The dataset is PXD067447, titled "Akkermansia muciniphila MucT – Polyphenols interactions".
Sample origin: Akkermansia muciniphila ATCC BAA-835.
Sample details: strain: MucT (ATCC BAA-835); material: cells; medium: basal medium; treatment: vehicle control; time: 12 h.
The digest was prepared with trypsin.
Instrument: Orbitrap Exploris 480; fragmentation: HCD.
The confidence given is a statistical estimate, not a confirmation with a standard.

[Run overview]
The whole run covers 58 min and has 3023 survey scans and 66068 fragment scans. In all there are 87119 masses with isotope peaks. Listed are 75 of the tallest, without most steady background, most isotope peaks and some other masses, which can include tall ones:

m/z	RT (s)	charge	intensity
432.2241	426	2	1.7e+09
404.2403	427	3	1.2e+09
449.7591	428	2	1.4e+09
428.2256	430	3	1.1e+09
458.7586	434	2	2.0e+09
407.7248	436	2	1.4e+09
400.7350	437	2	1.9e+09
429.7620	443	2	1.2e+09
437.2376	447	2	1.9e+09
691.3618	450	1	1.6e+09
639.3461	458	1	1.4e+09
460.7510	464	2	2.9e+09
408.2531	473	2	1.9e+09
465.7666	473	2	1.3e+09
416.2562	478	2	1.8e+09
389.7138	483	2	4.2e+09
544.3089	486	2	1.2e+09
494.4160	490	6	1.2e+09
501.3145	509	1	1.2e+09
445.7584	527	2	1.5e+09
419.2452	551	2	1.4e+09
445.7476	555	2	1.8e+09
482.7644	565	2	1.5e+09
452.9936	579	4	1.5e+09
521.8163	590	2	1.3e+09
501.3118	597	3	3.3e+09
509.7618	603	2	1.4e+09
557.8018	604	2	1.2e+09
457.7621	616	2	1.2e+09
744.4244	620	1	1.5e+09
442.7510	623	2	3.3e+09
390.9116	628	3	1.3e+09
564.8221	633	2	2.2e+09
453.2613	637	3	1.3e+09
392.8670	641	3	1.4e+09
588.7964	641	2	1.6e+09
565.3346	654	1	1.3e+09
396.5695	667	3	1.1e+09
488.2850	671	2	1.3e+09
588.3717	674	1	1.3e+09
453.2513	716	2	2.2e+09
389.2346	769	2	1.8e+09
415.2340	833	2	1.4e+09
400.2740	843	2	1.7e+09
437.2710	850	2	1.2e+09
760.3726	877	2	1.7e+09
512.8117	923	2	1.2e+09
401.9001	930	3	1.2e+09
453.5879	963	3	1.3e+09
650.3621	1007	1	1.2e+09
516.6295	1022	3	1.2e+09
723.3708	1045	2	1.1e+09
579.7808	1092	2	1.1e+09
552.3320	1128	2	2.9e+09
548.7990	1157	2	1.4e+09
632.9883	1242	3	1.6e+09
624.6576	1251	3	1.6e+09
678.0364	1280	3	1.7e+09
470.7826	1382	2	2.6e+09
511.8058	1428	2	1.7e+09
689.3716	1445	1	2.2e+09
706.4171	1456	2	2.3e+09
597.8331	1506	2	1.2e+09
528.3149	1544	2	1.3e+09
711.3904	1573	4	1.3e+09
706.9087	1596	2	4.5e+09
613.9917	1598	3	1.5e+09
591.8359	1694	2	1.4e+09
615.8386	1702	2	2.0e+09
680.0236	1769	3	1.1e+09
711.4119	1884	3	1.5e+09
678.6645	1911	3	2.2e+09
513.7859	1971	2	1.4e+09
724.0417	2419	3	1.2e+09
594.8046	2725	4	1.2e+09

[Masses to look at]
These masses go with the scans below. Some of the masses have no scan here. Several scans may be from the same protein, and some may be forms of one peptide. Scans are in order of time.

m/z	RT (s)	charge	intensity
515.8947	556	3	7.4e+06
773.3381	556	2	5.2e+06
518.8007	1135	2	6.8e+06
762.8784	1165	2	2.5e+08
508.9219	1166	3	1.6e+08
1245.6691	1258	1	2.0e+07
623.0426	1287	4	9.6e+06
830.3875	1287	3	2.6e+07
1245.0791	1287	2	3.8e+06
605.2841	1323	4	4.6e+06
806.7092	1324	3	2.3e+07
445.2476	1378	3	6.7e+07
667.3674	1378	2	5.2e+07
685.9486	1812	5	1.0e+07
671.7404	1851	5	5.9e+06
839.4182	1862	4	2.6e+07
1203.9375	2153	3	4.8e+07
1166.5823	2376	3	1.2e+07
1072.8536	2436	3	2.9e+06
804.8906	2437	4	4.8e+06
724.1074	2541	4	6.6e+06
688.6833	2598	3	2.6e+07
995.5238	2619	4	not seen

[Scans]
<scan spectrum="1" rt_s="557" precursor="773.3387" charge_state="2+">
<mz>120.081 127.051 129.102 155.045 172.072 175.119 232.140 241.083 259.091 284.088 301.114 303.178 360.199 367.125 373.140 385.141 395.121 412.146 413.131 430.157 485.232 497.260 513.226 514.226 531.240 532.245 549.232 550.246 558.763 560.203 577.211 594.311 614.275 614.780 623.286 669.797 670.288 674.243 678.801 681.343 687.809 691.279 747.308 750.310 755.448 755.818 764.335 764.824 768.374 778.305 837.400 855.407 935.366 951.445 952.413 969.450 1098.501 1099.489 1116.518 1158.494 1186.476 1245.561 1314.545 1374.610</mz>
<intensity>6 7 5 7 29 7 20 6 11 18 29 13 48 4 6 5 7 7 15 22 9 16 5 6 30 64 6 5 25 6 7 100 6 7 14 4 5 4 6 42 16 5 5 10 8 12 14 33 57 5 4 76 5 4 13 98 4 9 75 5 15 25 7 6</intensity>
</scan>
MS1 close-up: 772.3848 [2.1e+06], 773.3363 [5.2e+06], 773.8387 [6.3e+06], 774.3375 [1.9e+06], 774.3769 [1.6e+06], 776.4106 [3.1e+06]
Peaks accounted for: imm. F 120.081, b2-NH3 155.045, b2 172.072, y1 175.119, y2 232.140, internal-EE-H2O 241.083, internal-EE 259.091, b3-NH3 284.088, b3 301.114, y3 303.178, y4 360.199, b4-H2O 412.146, b4-NH3 413.131, b4 430.157, y10²⁺ 485.232, y5 497.260, y11-NH3²⁺ 550.246, y11²⁺ 558.763, b5-NH3 560.203, y6 594.311, y12-H2O²⁺ 614.275, y12-H2O²⁺ 13C 614.780, y12²⁺ 623.286, b6-NH3 674.243, y13-H2O²⁺ 678.801, y7 681.343, y13²⁺ 687.809, a7 750.310, p-H2O²⁺ 764.335, p-NH3²⁺ 764.824, y8 768.374, b7 778.305, y9-H2O 837.400, y9 855.407, y10-H2O 951.445, y10 969.450, y11-H2O 1098.501, y11-NH3 1099.489, y11 1116.518, b11 1186.476, y12 1245.561, b13 1314.545, y13 1374.610
Likeliest peptide: GNEEFNSSSPHGAGR
Reliability: very high, 99%
Protein: 3'-phosphate/5'-hydroxy nucleic acid ligase (Amuc_0909, B2UQK6)

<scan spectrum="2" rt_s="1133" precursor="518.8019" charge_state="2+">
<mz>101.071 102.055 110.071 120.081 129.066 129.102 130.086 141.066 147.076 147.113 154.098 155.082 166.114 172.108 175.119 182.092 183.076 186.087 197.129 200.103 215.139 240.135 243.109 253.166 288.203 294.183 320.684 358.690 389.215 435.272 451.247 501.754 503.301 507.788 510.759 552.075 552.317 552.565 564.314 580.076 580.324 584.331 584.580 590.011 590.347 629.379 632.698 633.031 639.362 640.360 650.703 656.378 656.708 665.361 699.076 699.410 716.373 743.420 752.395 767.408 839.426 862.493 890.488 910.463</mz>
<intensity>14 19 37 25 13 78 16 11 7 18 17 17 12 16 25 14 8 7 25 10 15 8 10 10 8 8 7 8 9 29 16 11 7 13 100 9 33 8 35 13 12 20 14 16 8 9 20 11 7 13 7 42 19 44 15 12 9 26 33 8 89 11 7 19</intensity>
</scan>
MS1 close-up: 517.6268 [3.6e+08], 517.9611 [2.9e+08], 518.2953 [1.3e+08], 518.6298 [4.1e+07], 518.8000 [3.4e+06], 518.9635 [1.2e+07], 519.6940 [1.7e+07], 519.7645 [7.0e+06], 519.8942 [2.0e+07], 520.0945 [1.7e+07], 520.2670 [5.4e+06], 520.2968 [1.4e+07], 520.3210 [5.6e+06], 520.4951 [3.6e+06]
Peaks accounted for: imm. F 120.081, y1-H2O 129.102, y1-NH3 130.086, y1 147.113, b2-NH3 253.166, y2 294.183, b5 629.379, b6 743.420, y6 767.408, a7 862.493, b7 890.488
Likeliest peptide: IRPVYNFK
Reliability: high, 90%
Protein: 3'-phosphate/5'-hydroxy nucleic acid ligase (Amuc_0909, B2UQK6)
Probably mixed in: QASSTEFLR (2+, m/z 519.76): y1 175.119, b2 200.103, y2 288.203, y3 435.272, y4 564.314, y5 665.361, y6 752.395, y7 839.426, y8 910.463

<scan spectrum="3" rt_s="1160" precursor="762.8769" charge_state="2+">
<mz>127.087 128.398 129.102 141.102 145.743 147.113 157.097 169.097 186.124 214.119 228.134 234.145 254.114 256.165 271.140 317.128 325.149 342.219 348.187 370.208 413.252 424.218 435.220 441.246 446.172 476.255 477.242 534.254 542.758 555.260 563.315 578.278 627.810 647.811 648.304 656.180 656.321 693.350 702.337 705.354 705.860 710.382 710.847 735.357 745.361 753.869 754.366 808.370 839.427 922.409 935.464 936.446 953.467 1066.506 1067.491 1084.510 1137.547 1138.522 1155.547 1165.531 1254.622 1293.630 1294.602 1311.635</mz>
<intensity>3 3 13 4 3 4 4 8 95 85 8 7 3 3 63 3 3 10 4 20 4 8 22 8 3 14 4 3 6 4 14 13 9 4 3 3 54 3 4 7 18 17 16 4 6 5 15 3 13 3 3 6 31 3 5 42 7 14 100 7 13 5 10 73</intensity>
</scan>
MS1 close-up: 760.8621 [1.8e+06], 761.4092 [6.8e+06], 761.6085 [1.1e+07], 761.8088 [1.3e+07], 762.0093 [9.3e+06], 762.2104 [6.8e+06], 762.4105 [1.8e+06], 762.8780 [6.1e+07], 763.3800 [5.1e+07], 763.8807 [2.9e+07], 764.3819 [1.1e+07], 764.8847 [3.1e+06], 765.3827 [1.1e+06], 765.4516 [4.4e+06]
Peaks accounted for: y1-H2O 129.102, y1 147.113, internal-VG 157.097, a2 186.124, b2 214.119, internal-GVA 228.134, y2 234.145, b3-NH3 254.114, internal-VGV 256.165, b3 271.140, internal-AMN 317.128, y3 348.187, b4 370.208, a5 413.252, b5-NH3 424.218, y4 435.220, b5 441.246, internal-AMNE 446.172, y8²⁺ 477.242, y9²⁺ 542.758, b6-NH3 555.260, y5 563.315, y10²⁺ 578.278, y11²⁺ 627.810, y12-NH3²⁺ 647.811, y12²⁺ 656.321, y6-NH3 693.350, y13²⁺ 705.860, y6 710.382, p-H2O²⁺ 753.869, p-NH3²⁺ 754.366, y7 839.427, y8-H2O 935.464, y8-NH3 936.446, y8 953.467, y9-H2O 1066.506, y9-NH3 1067.491, y9 1084.510, y10-NH3 1138.522, y10 1155.547, y11 1254.622, y12-H2O 1293.630, y12-NH3 1294.602, y12 1311.635
Likeliest peptide: NVGVAMNEFKSNSK
Reliability: very high, 99%
Protein: Prepilin-type N-terminal cleavage/methylation domain-containing protein (Amuc_0394, B2UNC1)

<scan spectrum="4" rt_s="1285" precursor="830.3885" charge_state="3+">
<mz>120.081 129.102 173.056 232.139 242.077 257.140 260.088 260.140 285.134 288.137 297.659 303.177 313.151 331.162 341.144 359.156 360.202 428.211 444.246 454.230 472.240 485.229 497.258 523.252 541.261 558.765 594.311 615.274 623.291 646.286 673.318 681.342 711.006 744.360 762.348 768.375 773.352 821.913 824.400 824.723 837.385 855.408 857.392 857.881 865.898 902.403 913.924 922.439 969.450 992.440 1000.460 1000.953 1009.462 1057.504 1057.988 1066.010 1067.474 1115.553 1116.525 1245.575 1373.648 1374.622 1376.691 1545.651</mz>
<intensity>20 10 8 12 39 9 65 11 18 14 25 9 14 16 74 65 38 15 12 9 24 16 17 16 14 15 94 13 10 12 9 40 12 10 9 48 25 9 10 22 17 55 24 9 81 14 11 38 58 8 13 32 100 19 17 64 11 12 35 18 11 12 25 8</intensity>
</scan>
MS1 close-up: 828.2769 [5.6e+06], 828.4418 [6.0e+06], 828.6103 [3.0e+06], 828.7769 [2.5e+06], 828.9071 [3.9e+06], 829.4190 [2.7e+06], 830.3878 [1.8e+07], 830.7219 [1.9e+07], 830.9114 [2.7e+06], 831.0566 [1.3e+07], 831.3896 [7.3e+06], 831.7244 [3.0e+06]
Compared with scan 1, the neutral mass is about 943.48 Da heavier. The peaks in common include scan 1's y6, y7, y8, y9, y10, y10²⁺, y11 and y11²⁺. Shifted by that mass: that scan's b2 to 1115.553 (b11 here), b4 to 1373.648 (b13 here).
Peaks accounted for: imm. F 120.081, b2 173.056, y2 232.139, b3-H2O 242.077, b3 260.088, internal-IC[Propionamide] 288.137, y6²⁺ 297.659, y3 303.177, a4 331.162, b4-H2O 341.144, b4 359.156, y4 360.202, y9²⁺ 428.211, a5 444.246, b5-H2O 454.230, b5 472.240, y10²⁺ 485.229, y5 497.258, y11²⁺ 558.765, y6 594.311, b6 646.286, y7 681.342, y8 768.375, y16²⁺ 837.385, y9 855.408, y17²⁺ 865.898, y18-NH3²⁺ 913.924, y18²⁺ 922.439, y10 969.450, y19-H2O²⁺ 1000.460, y19-NH3²⁺ 1000.953, y19²⁺ 1009.462, y20²⁺ 1066.010, b11 1115.553, y11 1116.525, b13 1373.648
Likeliest peptide: DGSVIC[Propionamide]IGKGNEEFNSSSPHGAGR
Reliability: high, 90%
Protein: 3'-phosphate/5'-hydroxy nucleic acid ligase (Amuc_0909, B2UQK6)

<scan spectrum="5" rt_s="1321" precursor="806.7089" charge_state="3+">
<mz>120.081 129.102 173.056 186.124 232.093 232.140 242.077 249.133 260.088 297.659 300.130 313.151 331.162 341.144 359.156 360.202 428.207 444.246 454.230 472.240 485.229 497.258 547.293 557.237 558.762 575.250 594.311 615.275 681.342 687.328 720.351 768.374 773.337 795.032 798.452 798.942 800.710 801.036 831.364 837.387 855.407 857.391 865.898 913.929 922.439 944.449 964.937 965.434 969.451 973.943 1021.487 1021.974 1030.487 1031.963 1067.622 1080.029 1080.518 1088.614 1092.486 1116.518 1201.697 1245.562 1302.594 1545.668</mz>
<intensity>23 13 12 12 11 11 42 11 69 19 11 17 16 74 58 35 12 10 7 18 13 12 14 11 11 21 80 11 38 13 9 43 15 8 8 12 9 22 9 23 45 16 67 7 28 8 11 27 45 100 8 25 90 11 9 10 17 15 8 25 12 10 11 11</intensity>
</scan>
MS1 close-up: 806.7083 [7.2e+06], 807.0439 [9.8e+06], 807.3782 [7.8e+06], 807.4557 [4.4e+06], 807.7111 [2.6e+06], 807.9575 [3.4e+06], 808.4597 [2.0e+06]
Compared with scan 4, this peptide measures about 71.04 Da lighter. Shared peaks include scan 4's y9²⁺, y10, y10²⁺, y11, y11²⁺, y16²⁺, y17²⁺ and y18²⁺. Shifted by that mass, divided by the ion's charge: that scan's b6 to 575.250, b13 to 1302.594, y19²⁺ to 973.943, y20²⁺ to 1030.487.
Peaks accounted for: imm. F 120.081, b2 173.056, internal-GK 186.124, a3 232.093, y2 232.140, b3-H2O 242.077, y5²⁺ 249.133, b3 260.088, y6²⁺ 297.659, a4 331.162, b4-H2O 341.144, b4 359.156, y4 360.202, y9²⁺ 428.207, a5 444.246, b5-H2O 454.230, b5 472.240, y10²⁺ 485.229, y5 497.258, b6-H2O 557.237, y11²⁺ 558.762, b6 575.250, y6 594.311, y7 681.342, y21³⁺ 720.351, y8 768.374, y15²⁺ 773.337, p-H2O³⁺ 800.710, p-NH3³⁺ 801.036, y16²⁺ 837.387, y9 855.407, y17-NH3²⁺ 857.391, y17²⁺ 865.898, y18-NH3²⁺ 913.929, y18²⁺ 922.439, y19-H2O²⁺ 964.937, y19-NH3²⁺ 965.434, y10 969.451, y19²⁺ 973.943, y20-H2O²⁺ 1021.487, y20-NH3²⁺ 1021.974, y20²⁺ 1030.487, y21²⁺ 1080.029, y11 1116.518, y12 1245.562, b13 1302.594, y15 1545.668
Likeliest peptide: DGSVICIGKGNEEFNSSSPHGAGR
Reliability: very high, 99%
Protein: 3'-phosphate/5'-hydroxy nucleic acid ligase (Amuc_0909, B2UQK6)
Probably mixed in: NGGAILGKDKLPISCK (2+, m/z 807.46): b4 300.130, y5 547.293, b11 1067.622, y10 1088.614, y11 1201.697

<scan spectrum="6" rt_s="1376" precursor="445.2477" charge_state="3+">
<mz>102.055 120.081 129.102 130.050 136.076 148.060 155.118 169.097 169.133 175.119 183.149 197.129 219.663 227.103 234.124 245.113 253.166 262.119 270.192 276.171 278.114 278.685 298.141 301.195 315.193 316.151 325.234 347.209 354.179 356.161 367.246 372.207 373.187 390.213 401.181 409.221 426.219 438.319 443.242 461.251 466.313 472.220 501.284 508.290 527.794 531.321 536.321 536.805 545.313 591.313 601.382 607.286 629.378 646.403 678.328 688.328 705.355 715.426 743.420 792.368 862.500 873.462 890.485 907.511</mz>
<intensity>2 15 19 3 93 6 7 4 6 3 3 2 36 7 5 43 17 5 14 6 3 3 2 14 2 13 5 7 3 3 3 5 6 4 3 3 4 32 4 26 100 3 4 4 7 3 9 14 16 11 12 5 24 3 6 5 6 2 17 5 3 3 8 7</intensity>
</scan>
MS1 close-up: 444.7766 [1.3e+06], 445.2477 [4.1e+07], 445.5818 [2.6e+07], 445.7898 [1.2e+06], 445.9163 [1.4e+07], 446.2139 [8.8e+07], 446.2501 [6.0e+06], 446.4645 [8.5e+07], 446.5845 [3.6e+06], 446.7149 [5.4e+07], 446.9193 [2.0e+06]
Compared with scan 2, the neutral mass is about 297.13 Da heavier. Recurring here: scan 2's b5, b6 and b7. Moved by the same mass: scan 2's y2 to 591.313 (y5 here).
Peaks accounted for: imm. E 102.055, imm. F 120.081, y1-H2O 130.050, imm. Y 136.076, y1 148.060, internal-AP 169.097, internal-PV-CO 169.133, b3-H2O²⁺ 175.119, internal-PV 197.129, y2-H2O 227.103, internal-NF-CO 234.124, y2 245.113, b2-NH3 253.166, internal-NF 262.119, b2 270.192, internal-FK 276.171, internal-YN 278.114, y3-H2O 298.141, b5²⁺ 315.193, y3 316.151, internal-FKA 347.209, b3 367.246, internal-NFK 390.213, a4 438.319, internal-NFKA 461.251, b4 466.313, b8-NH3²⁺ 501.284, b9-NH3²⁺ 536.805, b9²⁺ 545.313, y5 591.313, a5 601.382, b5 629.378, y6-NH3 688.328, y6 705.355, a6 715.426, b6 743.420, b7-NH3 873.462, b7 890.485
Likeliest peptide: IRPVYNFKAPE
Reliability: very high, 99%
Protein: 3'-phosphate/5'-hydroxy nucleic acid ligase (Amuc_0909, B2UQK6)

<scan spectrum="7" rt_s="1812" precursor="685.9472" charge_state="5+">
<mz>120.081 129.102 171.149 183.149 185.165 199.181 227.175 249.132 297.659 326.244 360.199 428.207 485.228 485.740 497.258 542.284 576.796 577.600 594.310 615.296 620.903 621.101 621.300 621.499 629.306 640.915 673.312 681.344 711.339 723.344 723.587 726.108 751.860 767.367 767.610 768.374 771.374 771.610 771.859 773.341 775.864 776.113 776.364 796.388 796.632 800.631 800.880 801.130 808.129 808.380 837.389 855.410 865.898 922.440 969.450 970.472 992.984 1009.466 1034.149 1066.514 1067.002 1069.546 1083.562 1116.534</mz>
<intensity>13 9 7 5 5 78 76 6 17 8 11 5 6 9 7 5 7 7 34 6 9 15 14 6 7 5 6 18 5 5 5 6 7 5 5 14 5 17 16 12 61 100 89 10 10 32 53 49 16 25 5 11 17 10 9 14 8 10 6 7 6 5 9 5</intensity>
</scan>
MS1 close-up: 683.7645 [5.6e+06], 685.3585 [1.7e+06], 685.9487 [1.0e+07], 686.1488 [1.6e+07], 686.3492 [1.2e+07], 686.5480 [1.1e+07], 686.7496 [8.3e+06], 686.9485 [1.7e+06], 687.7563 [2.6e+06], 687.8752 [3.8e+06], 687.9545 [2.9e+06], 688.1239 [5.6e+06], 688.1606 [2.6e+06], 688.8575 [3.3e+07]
Peaks accounted for: imm. F 120.081, a2 199.181, b2 227.175, y5²⁺ 249.132, y6²⁺ 297.659, b3 326.244, y4 360.199, y9²⁺ 428.207, y10²⁺ 485.228, y5 497.258, y17³⁺ 577.600, y6 594.310, y18³⁺ 615.296, y29⁵⁺ 620.903, y29⁵⁺ 13C 621.101, y29⁵⁺ 13C2 621.300, y29⁵⁺ 13C3 621.499, y19³⁺ 673.312, y7 681.344, y8 768.374, y15²⁺ 773.341, y16²⁺ 837.389, y9 855.410, y17²⁺ 865.898, y18²⁺ 922.440, y10 969.450, y19²⁺ 1009.466
Likeliest peptide: LIVPLNMRDGSVIC[Propionamide]IGKGNEEFNSSSPHGAGR
Reliability: low, 40%
Protein: 3'-phosphate/5'-hydroxy nucleic acid ligase (Amuc_0909, B2UQK6), if the peptide is right

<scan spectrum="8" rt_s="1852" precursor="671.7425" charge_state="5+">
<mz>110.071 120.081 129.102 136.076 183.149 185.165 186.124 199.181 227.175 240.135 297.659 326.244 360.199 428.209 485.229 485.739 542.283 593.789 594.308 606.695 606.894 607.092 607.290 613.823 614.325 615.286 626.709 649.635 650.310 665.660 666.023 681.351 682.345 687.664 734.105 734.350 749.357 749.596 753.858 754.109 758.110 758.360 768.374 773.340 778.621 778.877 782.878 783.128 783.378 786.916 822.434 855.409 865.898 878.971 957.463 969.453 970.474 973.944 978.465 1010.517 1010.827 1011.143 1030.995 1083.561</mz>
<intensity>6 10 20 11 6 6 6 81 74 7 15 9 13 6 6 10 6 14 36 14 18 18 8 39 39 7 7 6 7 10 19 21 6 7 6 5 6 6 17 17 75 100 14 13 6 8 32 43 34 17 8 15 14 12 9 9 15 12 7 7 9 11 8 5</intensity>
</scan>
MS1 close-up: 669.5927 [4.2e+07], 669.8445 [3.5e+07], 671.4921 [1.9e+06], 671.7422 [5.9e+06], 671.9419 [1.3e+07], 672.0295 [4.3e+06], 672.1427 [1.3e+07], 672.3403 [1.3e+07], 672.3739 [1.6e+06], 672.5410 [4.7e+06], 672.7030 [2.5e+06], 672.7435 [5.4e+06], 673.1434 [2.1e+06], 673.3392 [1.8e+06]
Against scan 5, this peptide measures about 936.57 Da heavier. Shared peaks include scan 5's y8, y9, y9²⁺, y10, y10²⁺, y15²⁺, y17²⁺ and y19²⁺.
Peaks accounted for: imm. H 110.071, imm. F 120.081, a2 199.181, b2 227.175, y6²⁺ 297.659, b3 326.244, y4 360.199, y9²⁺ 428.209, y10²⁺ 485.229, y6 594.308, y29⁵⁺ 606.695, y29⁵⁺ 13C 606.894, y29⁵⁺ 13C2 607.092, y29⁵⁺ 13C3 607.290, y19³⁺ 649.635, y7 681.351, y22³⁺ 749.357, y8 768.374, y15²⁺ 773.340, y9 855.409, y17²⁺ 865.898, y10 969.453, y19²⁺ 973.944
Likeliest peptide: LIVPLNMRDGSVICIGKGNEEFNSSSPHGAGR
Reliability: high, 90%
Protein: 3'-phosphate/5'-hydroxy nucleic acid ligase (Amuc_0909, B2UQK6)

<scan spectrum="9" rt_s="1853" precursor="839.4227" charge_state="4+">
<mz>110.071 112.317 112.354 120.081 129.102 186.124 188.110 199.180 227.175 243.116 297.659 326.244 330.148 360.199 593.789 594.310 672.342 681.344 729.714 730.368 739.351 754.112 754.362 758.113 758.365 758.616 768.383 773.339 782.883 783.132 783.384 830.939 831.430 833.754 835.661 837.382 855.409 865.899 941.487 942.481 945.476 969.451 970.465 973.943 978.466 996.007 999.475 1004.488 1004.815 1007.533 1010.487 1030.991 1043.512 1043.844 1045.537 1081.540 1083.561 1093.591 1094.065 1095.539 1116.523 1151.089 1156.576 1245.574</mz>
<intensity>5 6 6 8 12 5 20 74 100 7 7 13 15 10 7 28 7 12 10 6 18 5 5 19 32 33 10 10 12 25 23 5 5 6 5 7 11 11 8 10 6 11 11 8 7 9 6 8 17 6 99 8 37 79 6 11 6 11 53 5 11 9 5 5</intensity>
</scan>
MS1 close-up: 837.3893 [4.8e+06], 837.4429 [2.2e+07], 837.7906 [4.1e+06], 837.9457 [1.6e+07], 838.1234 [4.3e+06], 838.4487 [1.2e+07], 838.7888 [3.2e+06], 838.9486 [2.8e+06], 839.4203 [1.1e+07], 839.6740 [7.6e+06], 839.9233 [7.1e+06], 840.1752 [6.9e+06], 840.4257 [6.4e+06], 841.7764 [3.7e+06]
Same neutral mass as scan 8, in a different charge state and at about the same time. The peaks in common include that scan's y6²⁺, y7, y8, y9, y10, y15²⁺, y17²⁺ and y19²⁺.
Peaks accounted for: imm. H 110.071, imm. F 120.081, internal-GK 186.124, a2 199.180, b2 227.175, y6²⁺ 297.659, b3 326.244, y4 360.199, y6 594.310, y7 681.344, y29⁴⁺ 758.113, y29⁴⁺ 13C 758.365, y29⁴⁺ 13C2 758.616, y8 768.383, y15²⁺ 773.339, y30⁴⁺ 782.883, y30⁴⁺ 13C 783.132, y30⁴⁺ 13C2 783.384, y16²⁺ 837.382, y9 855.409, y17²⁺ 865.899, y10 969.451, y19²⁺ 973.943, y29³⁺ 1010.487, y30³⁺ 1043.512, y30³⁺ 13C 1043.844, y11 1116.523, y12 1245.574
Likeliest peptide: LIVPLNMRDGSVICIGKGNEEFNSSSPHGAGR
Reliability: high, 90%
Protein: 3'-phosphate/5'-hydroxy nucleic acid ligase (Amuc_0909, B2UQK6)

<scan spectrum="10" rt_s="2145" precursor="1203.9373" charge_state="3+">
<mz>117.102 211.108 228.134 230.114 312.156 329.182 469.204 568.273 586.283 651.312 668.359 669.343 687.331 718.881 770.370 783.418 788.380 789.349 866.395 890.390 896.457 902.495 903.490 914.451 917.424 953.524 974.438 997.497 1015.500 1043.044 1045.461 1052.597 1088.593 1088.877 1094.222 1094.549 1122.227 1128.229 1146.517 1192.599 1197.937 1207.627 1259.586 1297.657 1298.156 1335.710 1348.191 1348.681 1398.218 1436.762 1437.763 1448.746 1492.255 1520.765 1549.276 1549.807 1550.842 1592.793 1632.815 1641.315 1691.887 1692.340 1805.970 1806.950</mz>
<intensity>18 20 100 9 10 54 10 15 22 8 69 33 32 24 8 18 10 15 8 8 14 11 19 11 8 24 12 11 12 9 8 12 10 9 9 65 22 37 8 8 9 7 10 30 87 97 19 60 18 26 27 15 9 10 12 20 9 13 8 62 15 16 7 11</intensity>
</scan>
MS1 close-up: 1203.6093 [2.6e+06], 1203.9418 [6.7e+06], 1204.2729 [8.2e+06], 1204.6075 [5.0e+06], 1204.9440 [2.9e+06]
Peaks accounted for: b2-NH3 211.108, b2 228.134, internal-QT 230.114, b3-NH3 312.156, b3 329.182, y12²⁺ 668.359, y13²⁺ 718.881, y6 783.418, y17²⁺ 903.490, b10 914.451, y8 953.524, b11-H2O 997.497, b11 1015.500, y9 1052.597, b12-H2O 1094.549, y33³⁺ 1128.229, p-H2O³⁺ 1197.937, y24²⁺ 1298.156, y12 1335.710, y25²⁺ 1348.681, y26²⁺ 1398.218, y13 1436.762, y13 13C 1437.763, y27²⁺ 1448.746, y28²⁺ 1492.255, y29²⁺ 1520.765, y30²⁺ 1549.276, y31²⁺ 1592.793, y32-NH3²⁺ 1632.815, y32²⁺ 1641.315
Likeliest peptide: VQTPSGGSTVTPDGEIYDGKALTPGEVGISYVMRK
Reliability: high, 90%
Protein: a variant or close relative of Prepilin-type N-terminal cleavage/methylation domain-containing protein (Amuc_0394, B2UNC1)

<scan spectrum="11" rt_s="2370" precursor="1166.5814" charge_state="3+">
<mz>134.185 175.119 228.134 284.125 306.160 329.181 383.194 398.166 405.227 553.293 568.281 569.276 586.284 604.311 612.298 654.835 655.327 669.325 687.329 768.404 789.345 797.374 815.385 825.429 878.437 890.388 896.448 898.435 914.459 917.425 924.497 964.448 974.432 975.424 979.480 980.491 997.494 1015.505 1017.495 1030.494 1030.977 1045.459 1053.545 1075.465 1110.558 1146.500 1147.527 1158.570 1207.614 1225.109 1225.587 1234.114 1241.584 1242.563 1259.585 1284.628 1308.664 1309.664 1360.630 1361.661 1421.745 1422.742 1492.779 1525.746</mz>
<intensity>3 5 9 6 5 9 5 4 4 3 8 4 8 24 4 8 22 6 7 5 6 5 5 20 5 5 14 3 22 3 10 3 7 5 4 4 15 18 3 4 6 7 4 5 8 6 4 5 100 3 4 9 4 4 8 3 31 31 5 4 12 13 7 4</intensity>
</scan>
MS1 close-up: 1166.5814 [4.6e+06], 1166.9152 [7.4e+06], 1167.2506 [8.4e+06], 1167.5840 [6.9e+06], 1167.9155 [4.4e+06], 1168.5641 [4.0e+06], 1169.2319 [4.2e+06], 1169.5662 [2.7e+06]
Against scan 10, this peptide measures about 112.07 Da lighter. Recurring here: that scan's b2, b3, b10 and b11.
Peaks accounted for: y1 175.119, b2 228.134, internal-PGE 284.125, y2 306.160, b3 329.181, internal-PGEV 383.194, y3 405.227, y11²⁺ 604.311, y12²⁺ 654.835, y5 655.327, y6 768.404, b9-H2O 797.374, b9 815.385, y7 825.429, b10-H2O 896.448, b10 914.459, y8 924.497, b11-H2O 997.494, b11 1015.505, y9 1053.545, y10 1110.558, y11 1207.614, y12 1308.664, y12 13C 1309.664, y13 1421.745, y13 13C 1422.742, y14 1492.779
Likeliest peptide: VQTPSGGSTVTP[Oxidation]DGEIYDGKALTPGEVGISYVMR
Reliability: very high, 98%
Protein: a variant or close relative of Prepilin-type N-terminal cleavage/methylation domain-containing protein (Amuc_0394, B2UNC1)

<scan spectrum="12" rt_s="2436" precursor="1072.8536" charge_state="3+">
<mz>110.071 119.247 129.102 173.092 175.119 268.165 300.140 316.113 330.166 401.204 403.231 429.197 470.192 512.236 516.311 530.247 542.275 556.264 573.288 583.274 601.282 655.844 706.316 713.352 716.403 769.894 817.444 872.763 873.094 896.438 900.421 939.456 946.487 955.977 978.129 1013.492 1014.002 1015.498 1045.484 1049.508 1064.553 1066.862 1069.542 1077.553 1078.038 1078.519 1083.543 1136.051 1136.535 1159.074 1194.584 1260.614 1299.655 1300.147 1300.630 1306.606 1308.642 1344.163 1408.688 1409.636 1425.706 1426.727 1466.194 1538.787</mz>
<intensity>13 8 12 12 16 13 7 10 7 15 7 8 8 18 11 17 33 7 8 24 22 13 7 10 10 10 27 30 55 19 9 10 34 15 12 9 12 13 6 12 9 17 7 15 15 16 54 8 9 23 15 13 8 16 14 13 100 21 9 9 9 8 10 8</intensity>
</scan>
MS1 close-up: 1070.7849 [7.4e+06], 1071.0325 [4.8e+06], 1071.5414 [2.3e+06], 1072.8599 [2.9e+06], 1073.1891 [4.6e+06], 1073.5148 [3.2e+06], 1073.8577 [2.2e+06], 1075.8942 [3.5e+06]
Peaks accounted for: imm. H 110.071, b2 173.092, y1 175.119, b3-H2O 268.165, internal-APM 300.140, internal-DEA 316.113, internal-TLD 330.166, b4 401.204, y3 403.231, internal-LDEA 429.197, b5-H2O 512.236, y4 516.311, b5 530.247, y9²⁺ 542.275, a6 573.288, b6-H2O 583.274, b6 601.282, y11²⁺ 655.844, y12²⁺ 713.352, y6 716.403, y13²⁺ 769.894, y7 817.444, b17²⁺ 896.438, b9 900.421, y8 946.487, y17²⁺ 955.977, y18²⁺ 1013.492, y18²⁺ 13C 1014.002, y27³⁺ 1015.498, b10-H2O 1045.484, p-H2O³⁺ 1066.862, y19²⁺ 1077.553, y9 1083.543, b21²⁺ 1136.051, y20²⁺ 1159.074, y21²⁺ 1194.584, y23-H2O²⁺ 1299.655, y23-NH3²⁺ 1300.147, b12 1306.606, y23²⁺ 1308.642, y24²⁺ 1344.163, y25²⁺ 1408.688, y12 1425.706, y26²⁺ 1466.194, y13 1538.787
Likeliest peptide: ATLDEAPMAYKDGESVLDNIHETAEIVER
Reliability: very high, 99%
Protein: 3'-phosphate/5'-hydroxy nucleic acid ligase (Amuc_0909, B2UQK6)

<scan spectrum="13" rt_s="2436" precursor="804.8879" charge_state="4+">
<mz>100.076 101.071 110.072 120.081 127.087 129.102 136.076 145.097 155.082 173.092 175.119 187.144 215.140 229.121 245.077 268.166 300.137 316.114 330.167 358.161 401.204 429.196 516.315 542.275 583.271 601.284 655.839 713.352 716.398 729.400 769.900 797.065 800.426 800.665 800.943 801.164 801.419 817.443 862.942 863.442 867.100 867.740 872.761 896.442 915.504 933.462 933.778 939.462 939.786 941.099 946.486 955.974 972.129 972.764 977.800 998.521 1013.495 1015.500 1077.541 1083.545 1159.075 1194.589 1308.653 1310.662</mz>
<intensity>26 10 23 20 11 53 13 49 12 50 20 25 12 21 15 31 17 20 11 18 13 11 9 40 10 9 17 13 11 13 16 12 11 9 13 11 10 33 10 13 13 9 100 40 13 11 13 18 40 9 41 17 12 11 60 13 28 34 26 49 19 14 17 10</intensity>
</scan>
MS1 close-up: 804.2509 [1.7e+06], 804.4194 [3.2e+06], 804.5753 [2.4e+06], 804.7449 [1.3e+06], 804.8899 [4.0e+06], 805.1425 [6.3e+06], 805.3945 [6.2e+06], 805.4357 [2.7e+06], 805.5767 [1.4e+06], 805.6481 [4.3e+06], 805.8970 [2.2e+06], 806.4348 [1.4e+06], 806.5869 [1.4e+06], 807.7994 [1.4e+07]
The same neutral mass as scan 12, at another charge and at about the same time. Recurring here: that scan's y13²⁺, y17²⁺, y18²⁺, y19²⁺, y20²⁺, y21²⁺, y23²⁺ and y27³⁺.
Peaks accounted for: imm. H 110.072, imm. Y 136.076, a2 145.097, b2-H2O 155.082, b2 173.092, y1 175.119, internal-TL-CO 187.144, internal-TL 215.140, internal-DE 245.077, b3-H2O 268.166, internal-APM 300.137, internal-DEA 316.114, internal-TLD 330.167, internal-LDE 358.161, b4 401.204, internal-LDEA 429.196, y4 516.315, y9²⁺ 542.275, b6-H2O 583.271, b6 601.284, y11²⁺ 655.839, y12²⁺ 713.352, y6 716.398, y13²⁺ 769.900, y7-NH3 800.426, y7 817.443, y15²⁺ 862.942, y15²⁺ 13C 863.442, y23³⁺ 872.761, b17²⁺ 896.442, y25³⁺ 939.462, y8 946.486, y17²⁺ 955.974, y26³⁺ 977.800, y18²⁺ 1013.495, y27³⁺ 1015.500, y19²⁺ 1077.541, y9 1083.545, y20²⁺ 1159.075, y21²⁺ 1194.589, y23²⁺ 1308.653, y11 1310.662
Likeliest peptide: ATLDEAPMAYKDGESVLDNIHETAEIVER
Reliability: very high, 99%
Protein: 3'-phosphate/5'-hydroxy nucleic acid ligase (Amuc_0909, B2UQK6)

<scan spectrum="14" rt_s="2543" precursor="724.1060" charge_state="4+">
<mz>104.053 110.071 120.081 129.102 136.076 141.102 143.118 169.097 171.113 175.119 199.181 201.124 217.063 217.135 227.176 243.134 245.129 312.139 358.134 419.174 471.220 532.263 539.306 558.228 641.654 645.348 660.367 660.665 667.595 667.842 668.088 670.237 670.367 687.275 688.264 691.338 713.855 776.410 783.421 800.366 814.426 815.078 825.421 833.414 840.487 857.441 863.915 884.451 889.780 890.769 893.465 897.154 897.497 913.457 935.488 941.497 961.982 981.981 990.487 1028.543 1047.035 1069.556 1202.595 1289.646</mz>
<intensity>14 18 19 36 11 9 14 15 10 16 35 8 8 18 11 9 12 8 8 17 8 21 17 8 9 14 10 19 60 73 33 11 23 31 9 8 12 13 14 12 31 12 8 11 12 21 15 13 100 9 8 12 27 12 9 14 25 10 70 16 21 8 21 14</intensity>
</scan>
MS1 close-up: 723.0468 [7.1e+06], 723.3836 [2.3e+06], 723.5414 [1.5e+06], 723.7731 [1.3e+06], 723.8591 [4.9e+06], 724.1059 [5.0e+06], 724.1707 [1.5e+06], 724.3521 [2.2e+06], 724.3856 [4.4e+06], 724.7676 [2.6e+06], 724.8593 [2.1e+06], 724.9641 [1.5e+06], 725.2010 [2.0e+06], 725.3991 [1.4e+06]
Peaks accounted for: no ion series assigned
Likeliest peptide: unidentified

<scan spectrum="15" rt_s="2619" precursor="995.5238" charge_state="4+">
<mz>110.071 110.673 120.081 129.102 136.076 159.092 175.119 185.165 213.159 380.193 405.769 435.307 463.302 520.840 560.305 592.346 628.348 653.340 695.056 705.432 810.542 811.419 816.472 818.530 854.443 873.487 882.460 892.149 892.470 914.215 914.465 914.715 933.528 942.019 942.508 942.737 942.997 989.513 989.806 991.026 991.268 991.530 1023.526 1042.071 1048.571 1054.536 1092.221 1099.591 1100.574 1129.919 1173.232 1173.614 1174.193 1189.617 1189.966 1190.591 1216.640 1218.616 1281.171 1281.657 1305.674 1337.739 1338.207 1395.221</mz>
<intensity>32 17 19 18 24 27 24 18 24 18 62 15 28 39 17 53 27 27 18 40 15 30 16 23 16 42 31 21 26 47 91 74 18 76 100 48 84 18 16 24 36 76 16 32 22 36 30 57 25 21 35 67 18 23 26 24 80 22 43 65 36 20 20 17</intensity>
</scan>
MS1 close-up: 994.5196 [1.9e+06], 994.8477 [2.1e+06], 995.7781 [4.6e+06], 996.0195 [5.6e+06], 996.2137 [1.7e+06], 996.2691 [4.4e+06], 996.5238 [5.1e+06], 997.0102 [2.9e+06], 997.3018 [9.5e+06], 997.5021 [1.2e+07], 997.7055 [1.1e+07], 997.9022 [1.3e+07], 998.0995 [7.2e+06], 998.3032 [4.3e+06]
Peaks accounted for: imm. H 110.071, imm. F 120.081, imm. Y 136.076, y1 175.119, a2 185.165, b2 213.159, internal-LHE 380.193, a4 435.307, b4 463.302, y9²⁺ 520.840, b10²⁺ 560.305, b5 592.346, y16³⁺ 628.348, b12²⁺ 653.340, y18³⁺ 695.056, b6 705.432, y21³⁺ 811.419, y14²⁺ 816.472, y22³⁺ 854.443, y15²⁺ 873.487, b16-H2O²⁺ 882.460, y23³⁺ 892.149, y32⁴⁺ 914.215, y32⁴⁺ 13C 914.465, y32⁴⁺ 13C2 914.715, y16²⁺ 942.019, p-H2O⁴⁺ 991.026, p-NH3⁴⁺ 991.268, y18²⁺ 1042.071, b9 1048.571, y28³⁺ 1054.536, y29³⁺ 1092.221, y19²⁺ 1099.591, y30³⁺ 1129.919, y21²⁺ 1216.640, y32³⁺ 1218.616, y22²⁺ 1281.171, b12 1305.674, y24²⁺ 1395.221
Likeliest peptide: VILHELLDDAADLESFDTVHNYIAEDQIIRKGAVR
Reliability: very high, 99%
Protein: 3'-phosphate/5'-hydroxy nucleic acid ligase (Amuc_0909, B2UQK6)

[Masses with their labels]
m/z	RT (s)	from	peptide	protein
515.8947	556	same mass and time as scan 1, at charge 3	GNEEFNSSSPHGAGR	3'-phosphate/5'-hydroxy nucleic acid ligase (B2UQK6)
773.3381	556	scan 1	GNEEFNSSSPHGAGR	3'-phosphate/5'-hydroxy nucleic acid ligase (B2UQK6)
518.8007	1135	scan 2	IRPVYNFK	3'-phosphate/5'-hydroxy nucleic acid ligase (B2UQK6)
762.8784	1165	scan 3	NVGVAMNEFKSNSK	Prepilin-type N-terminal cleavage/methylation domain-containing protein (B2UNC1)
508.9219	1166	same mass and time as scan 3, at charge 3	NVGVAMNEFKSNSK	Prepilin-type N-terminal cleavage/methylation domain-containing protein (B2UNC1)
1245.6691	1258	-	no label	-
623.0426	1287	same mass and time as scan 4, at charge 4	DGSVIC[Propionamide]IGKGNEEFNSSSPHGAGR	3'-phosphate/5'-hydroxy nucleic acid ligase (B2UQK6)
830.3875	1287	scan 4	DGSVIC[Propionamide]IGKGNEEFNSSSPHGAGR	3'-phosphate/5'-hydroxy nucleic acid ligase (B2UQK6)
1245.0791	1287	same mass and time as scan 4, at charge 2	DGSVIC[Propionamide]IGKGNEEFNSSSPHGAGR	3'-phosphate/5'-hydroxy nucleic acid ligase (B2UQK6)
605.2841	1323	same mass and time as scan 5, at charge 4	DGSVICIGKGNEEFNSSSPHGAGR	3'-phosphate/5'-hydroxy nucleic acid ligase (B2UQK6)
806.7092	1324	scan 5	DGSVICIGKGNEEFNSSSPHGAGR	3'-phosphate/5'-hydroxy nucleic acid ligase (B2UQK6)
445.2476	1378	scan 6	IRPVYNFKAPE	3'-phosphate/5'-hydroxy nucleic acid ligase (B2UQK6)
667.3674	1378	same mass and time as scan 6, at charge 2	IRPVYNFKAPE	3'-phosphate/5'-hydroxy nucleic acid ligase (B2UQK6)
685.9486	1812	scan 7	LIVPLNMRDGSVIC[Propionamide]IGKGNEEFNSSSPHGAGR (only a guess)	3'-phosphate/5'-hydroxy nucleic acid ligase (B2UQK6), if the peptide is right
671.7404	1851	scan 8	LIVPLNMRDGSVICIGKGNEEFNSSSPHGAGR	3'-phosphate/5'-hydroxy nucleic acid ligase (B2UQK6)
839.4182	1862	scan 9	LIVPLNMRDGSVICIGKGNEEFNSSSPHGAGR	3'-phosphate/5'-hydroxy nucleic acid ligase (B2UQK6)
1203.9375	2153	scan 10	VQTPSGGSTVTPDGEIYDGKALTPGEVGISYVMRK	a variant or close relative of Prepilin-type N-terminal cleavage/methylation domain-containing protein (B2UNC1)
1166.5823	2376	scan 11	VQTPSGGSTVTP[Oxidation]DGEIYDGKALTPGEVGISYVMR	a variant or close relative of Prepilin-type N-terminal cleavage/methylation domain-containing protein (B2UNC1)
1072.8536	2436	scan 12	ATLDEAPMAYKDGESVLDNIHETAEIVER	3'-phosphate/5'-hydroxy nucleic acid ligase (B2UQK6)
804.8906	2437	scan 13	ATLDEAPMAYKDGESVLDNIHETAEIVER	3'-phosphate/5'-hydroxy nucleic acid ligase (B2UQK6)
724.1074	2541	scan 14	no label	-
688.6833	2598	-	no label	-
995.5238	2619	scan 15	VILHELLDDAADLESFDTVHNYIAEDQIIRKGAVR	3'-phosphate/5'-hydroxy nucleic acid ligase (B2UQK6)

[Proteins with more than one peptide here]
- Scans 1, 2, 4, 5, 6, 8, 9, 12, 13 and 15: 7 peptides of 3'-phosphate/5'-hydroxy nucleic acid ligase (Amuc_0909, B2UQK6). These scans cover residues 229-263, 270-301 and 332-371 of its 371 residues. Scan 7 may belong here too.
- Scans 3, 10 and 11: 3 peptides of Prepilin-type N-terminal cleavage/methylation domain-containing protein (Amuc_0394, B2UNC1) or of its close relatives.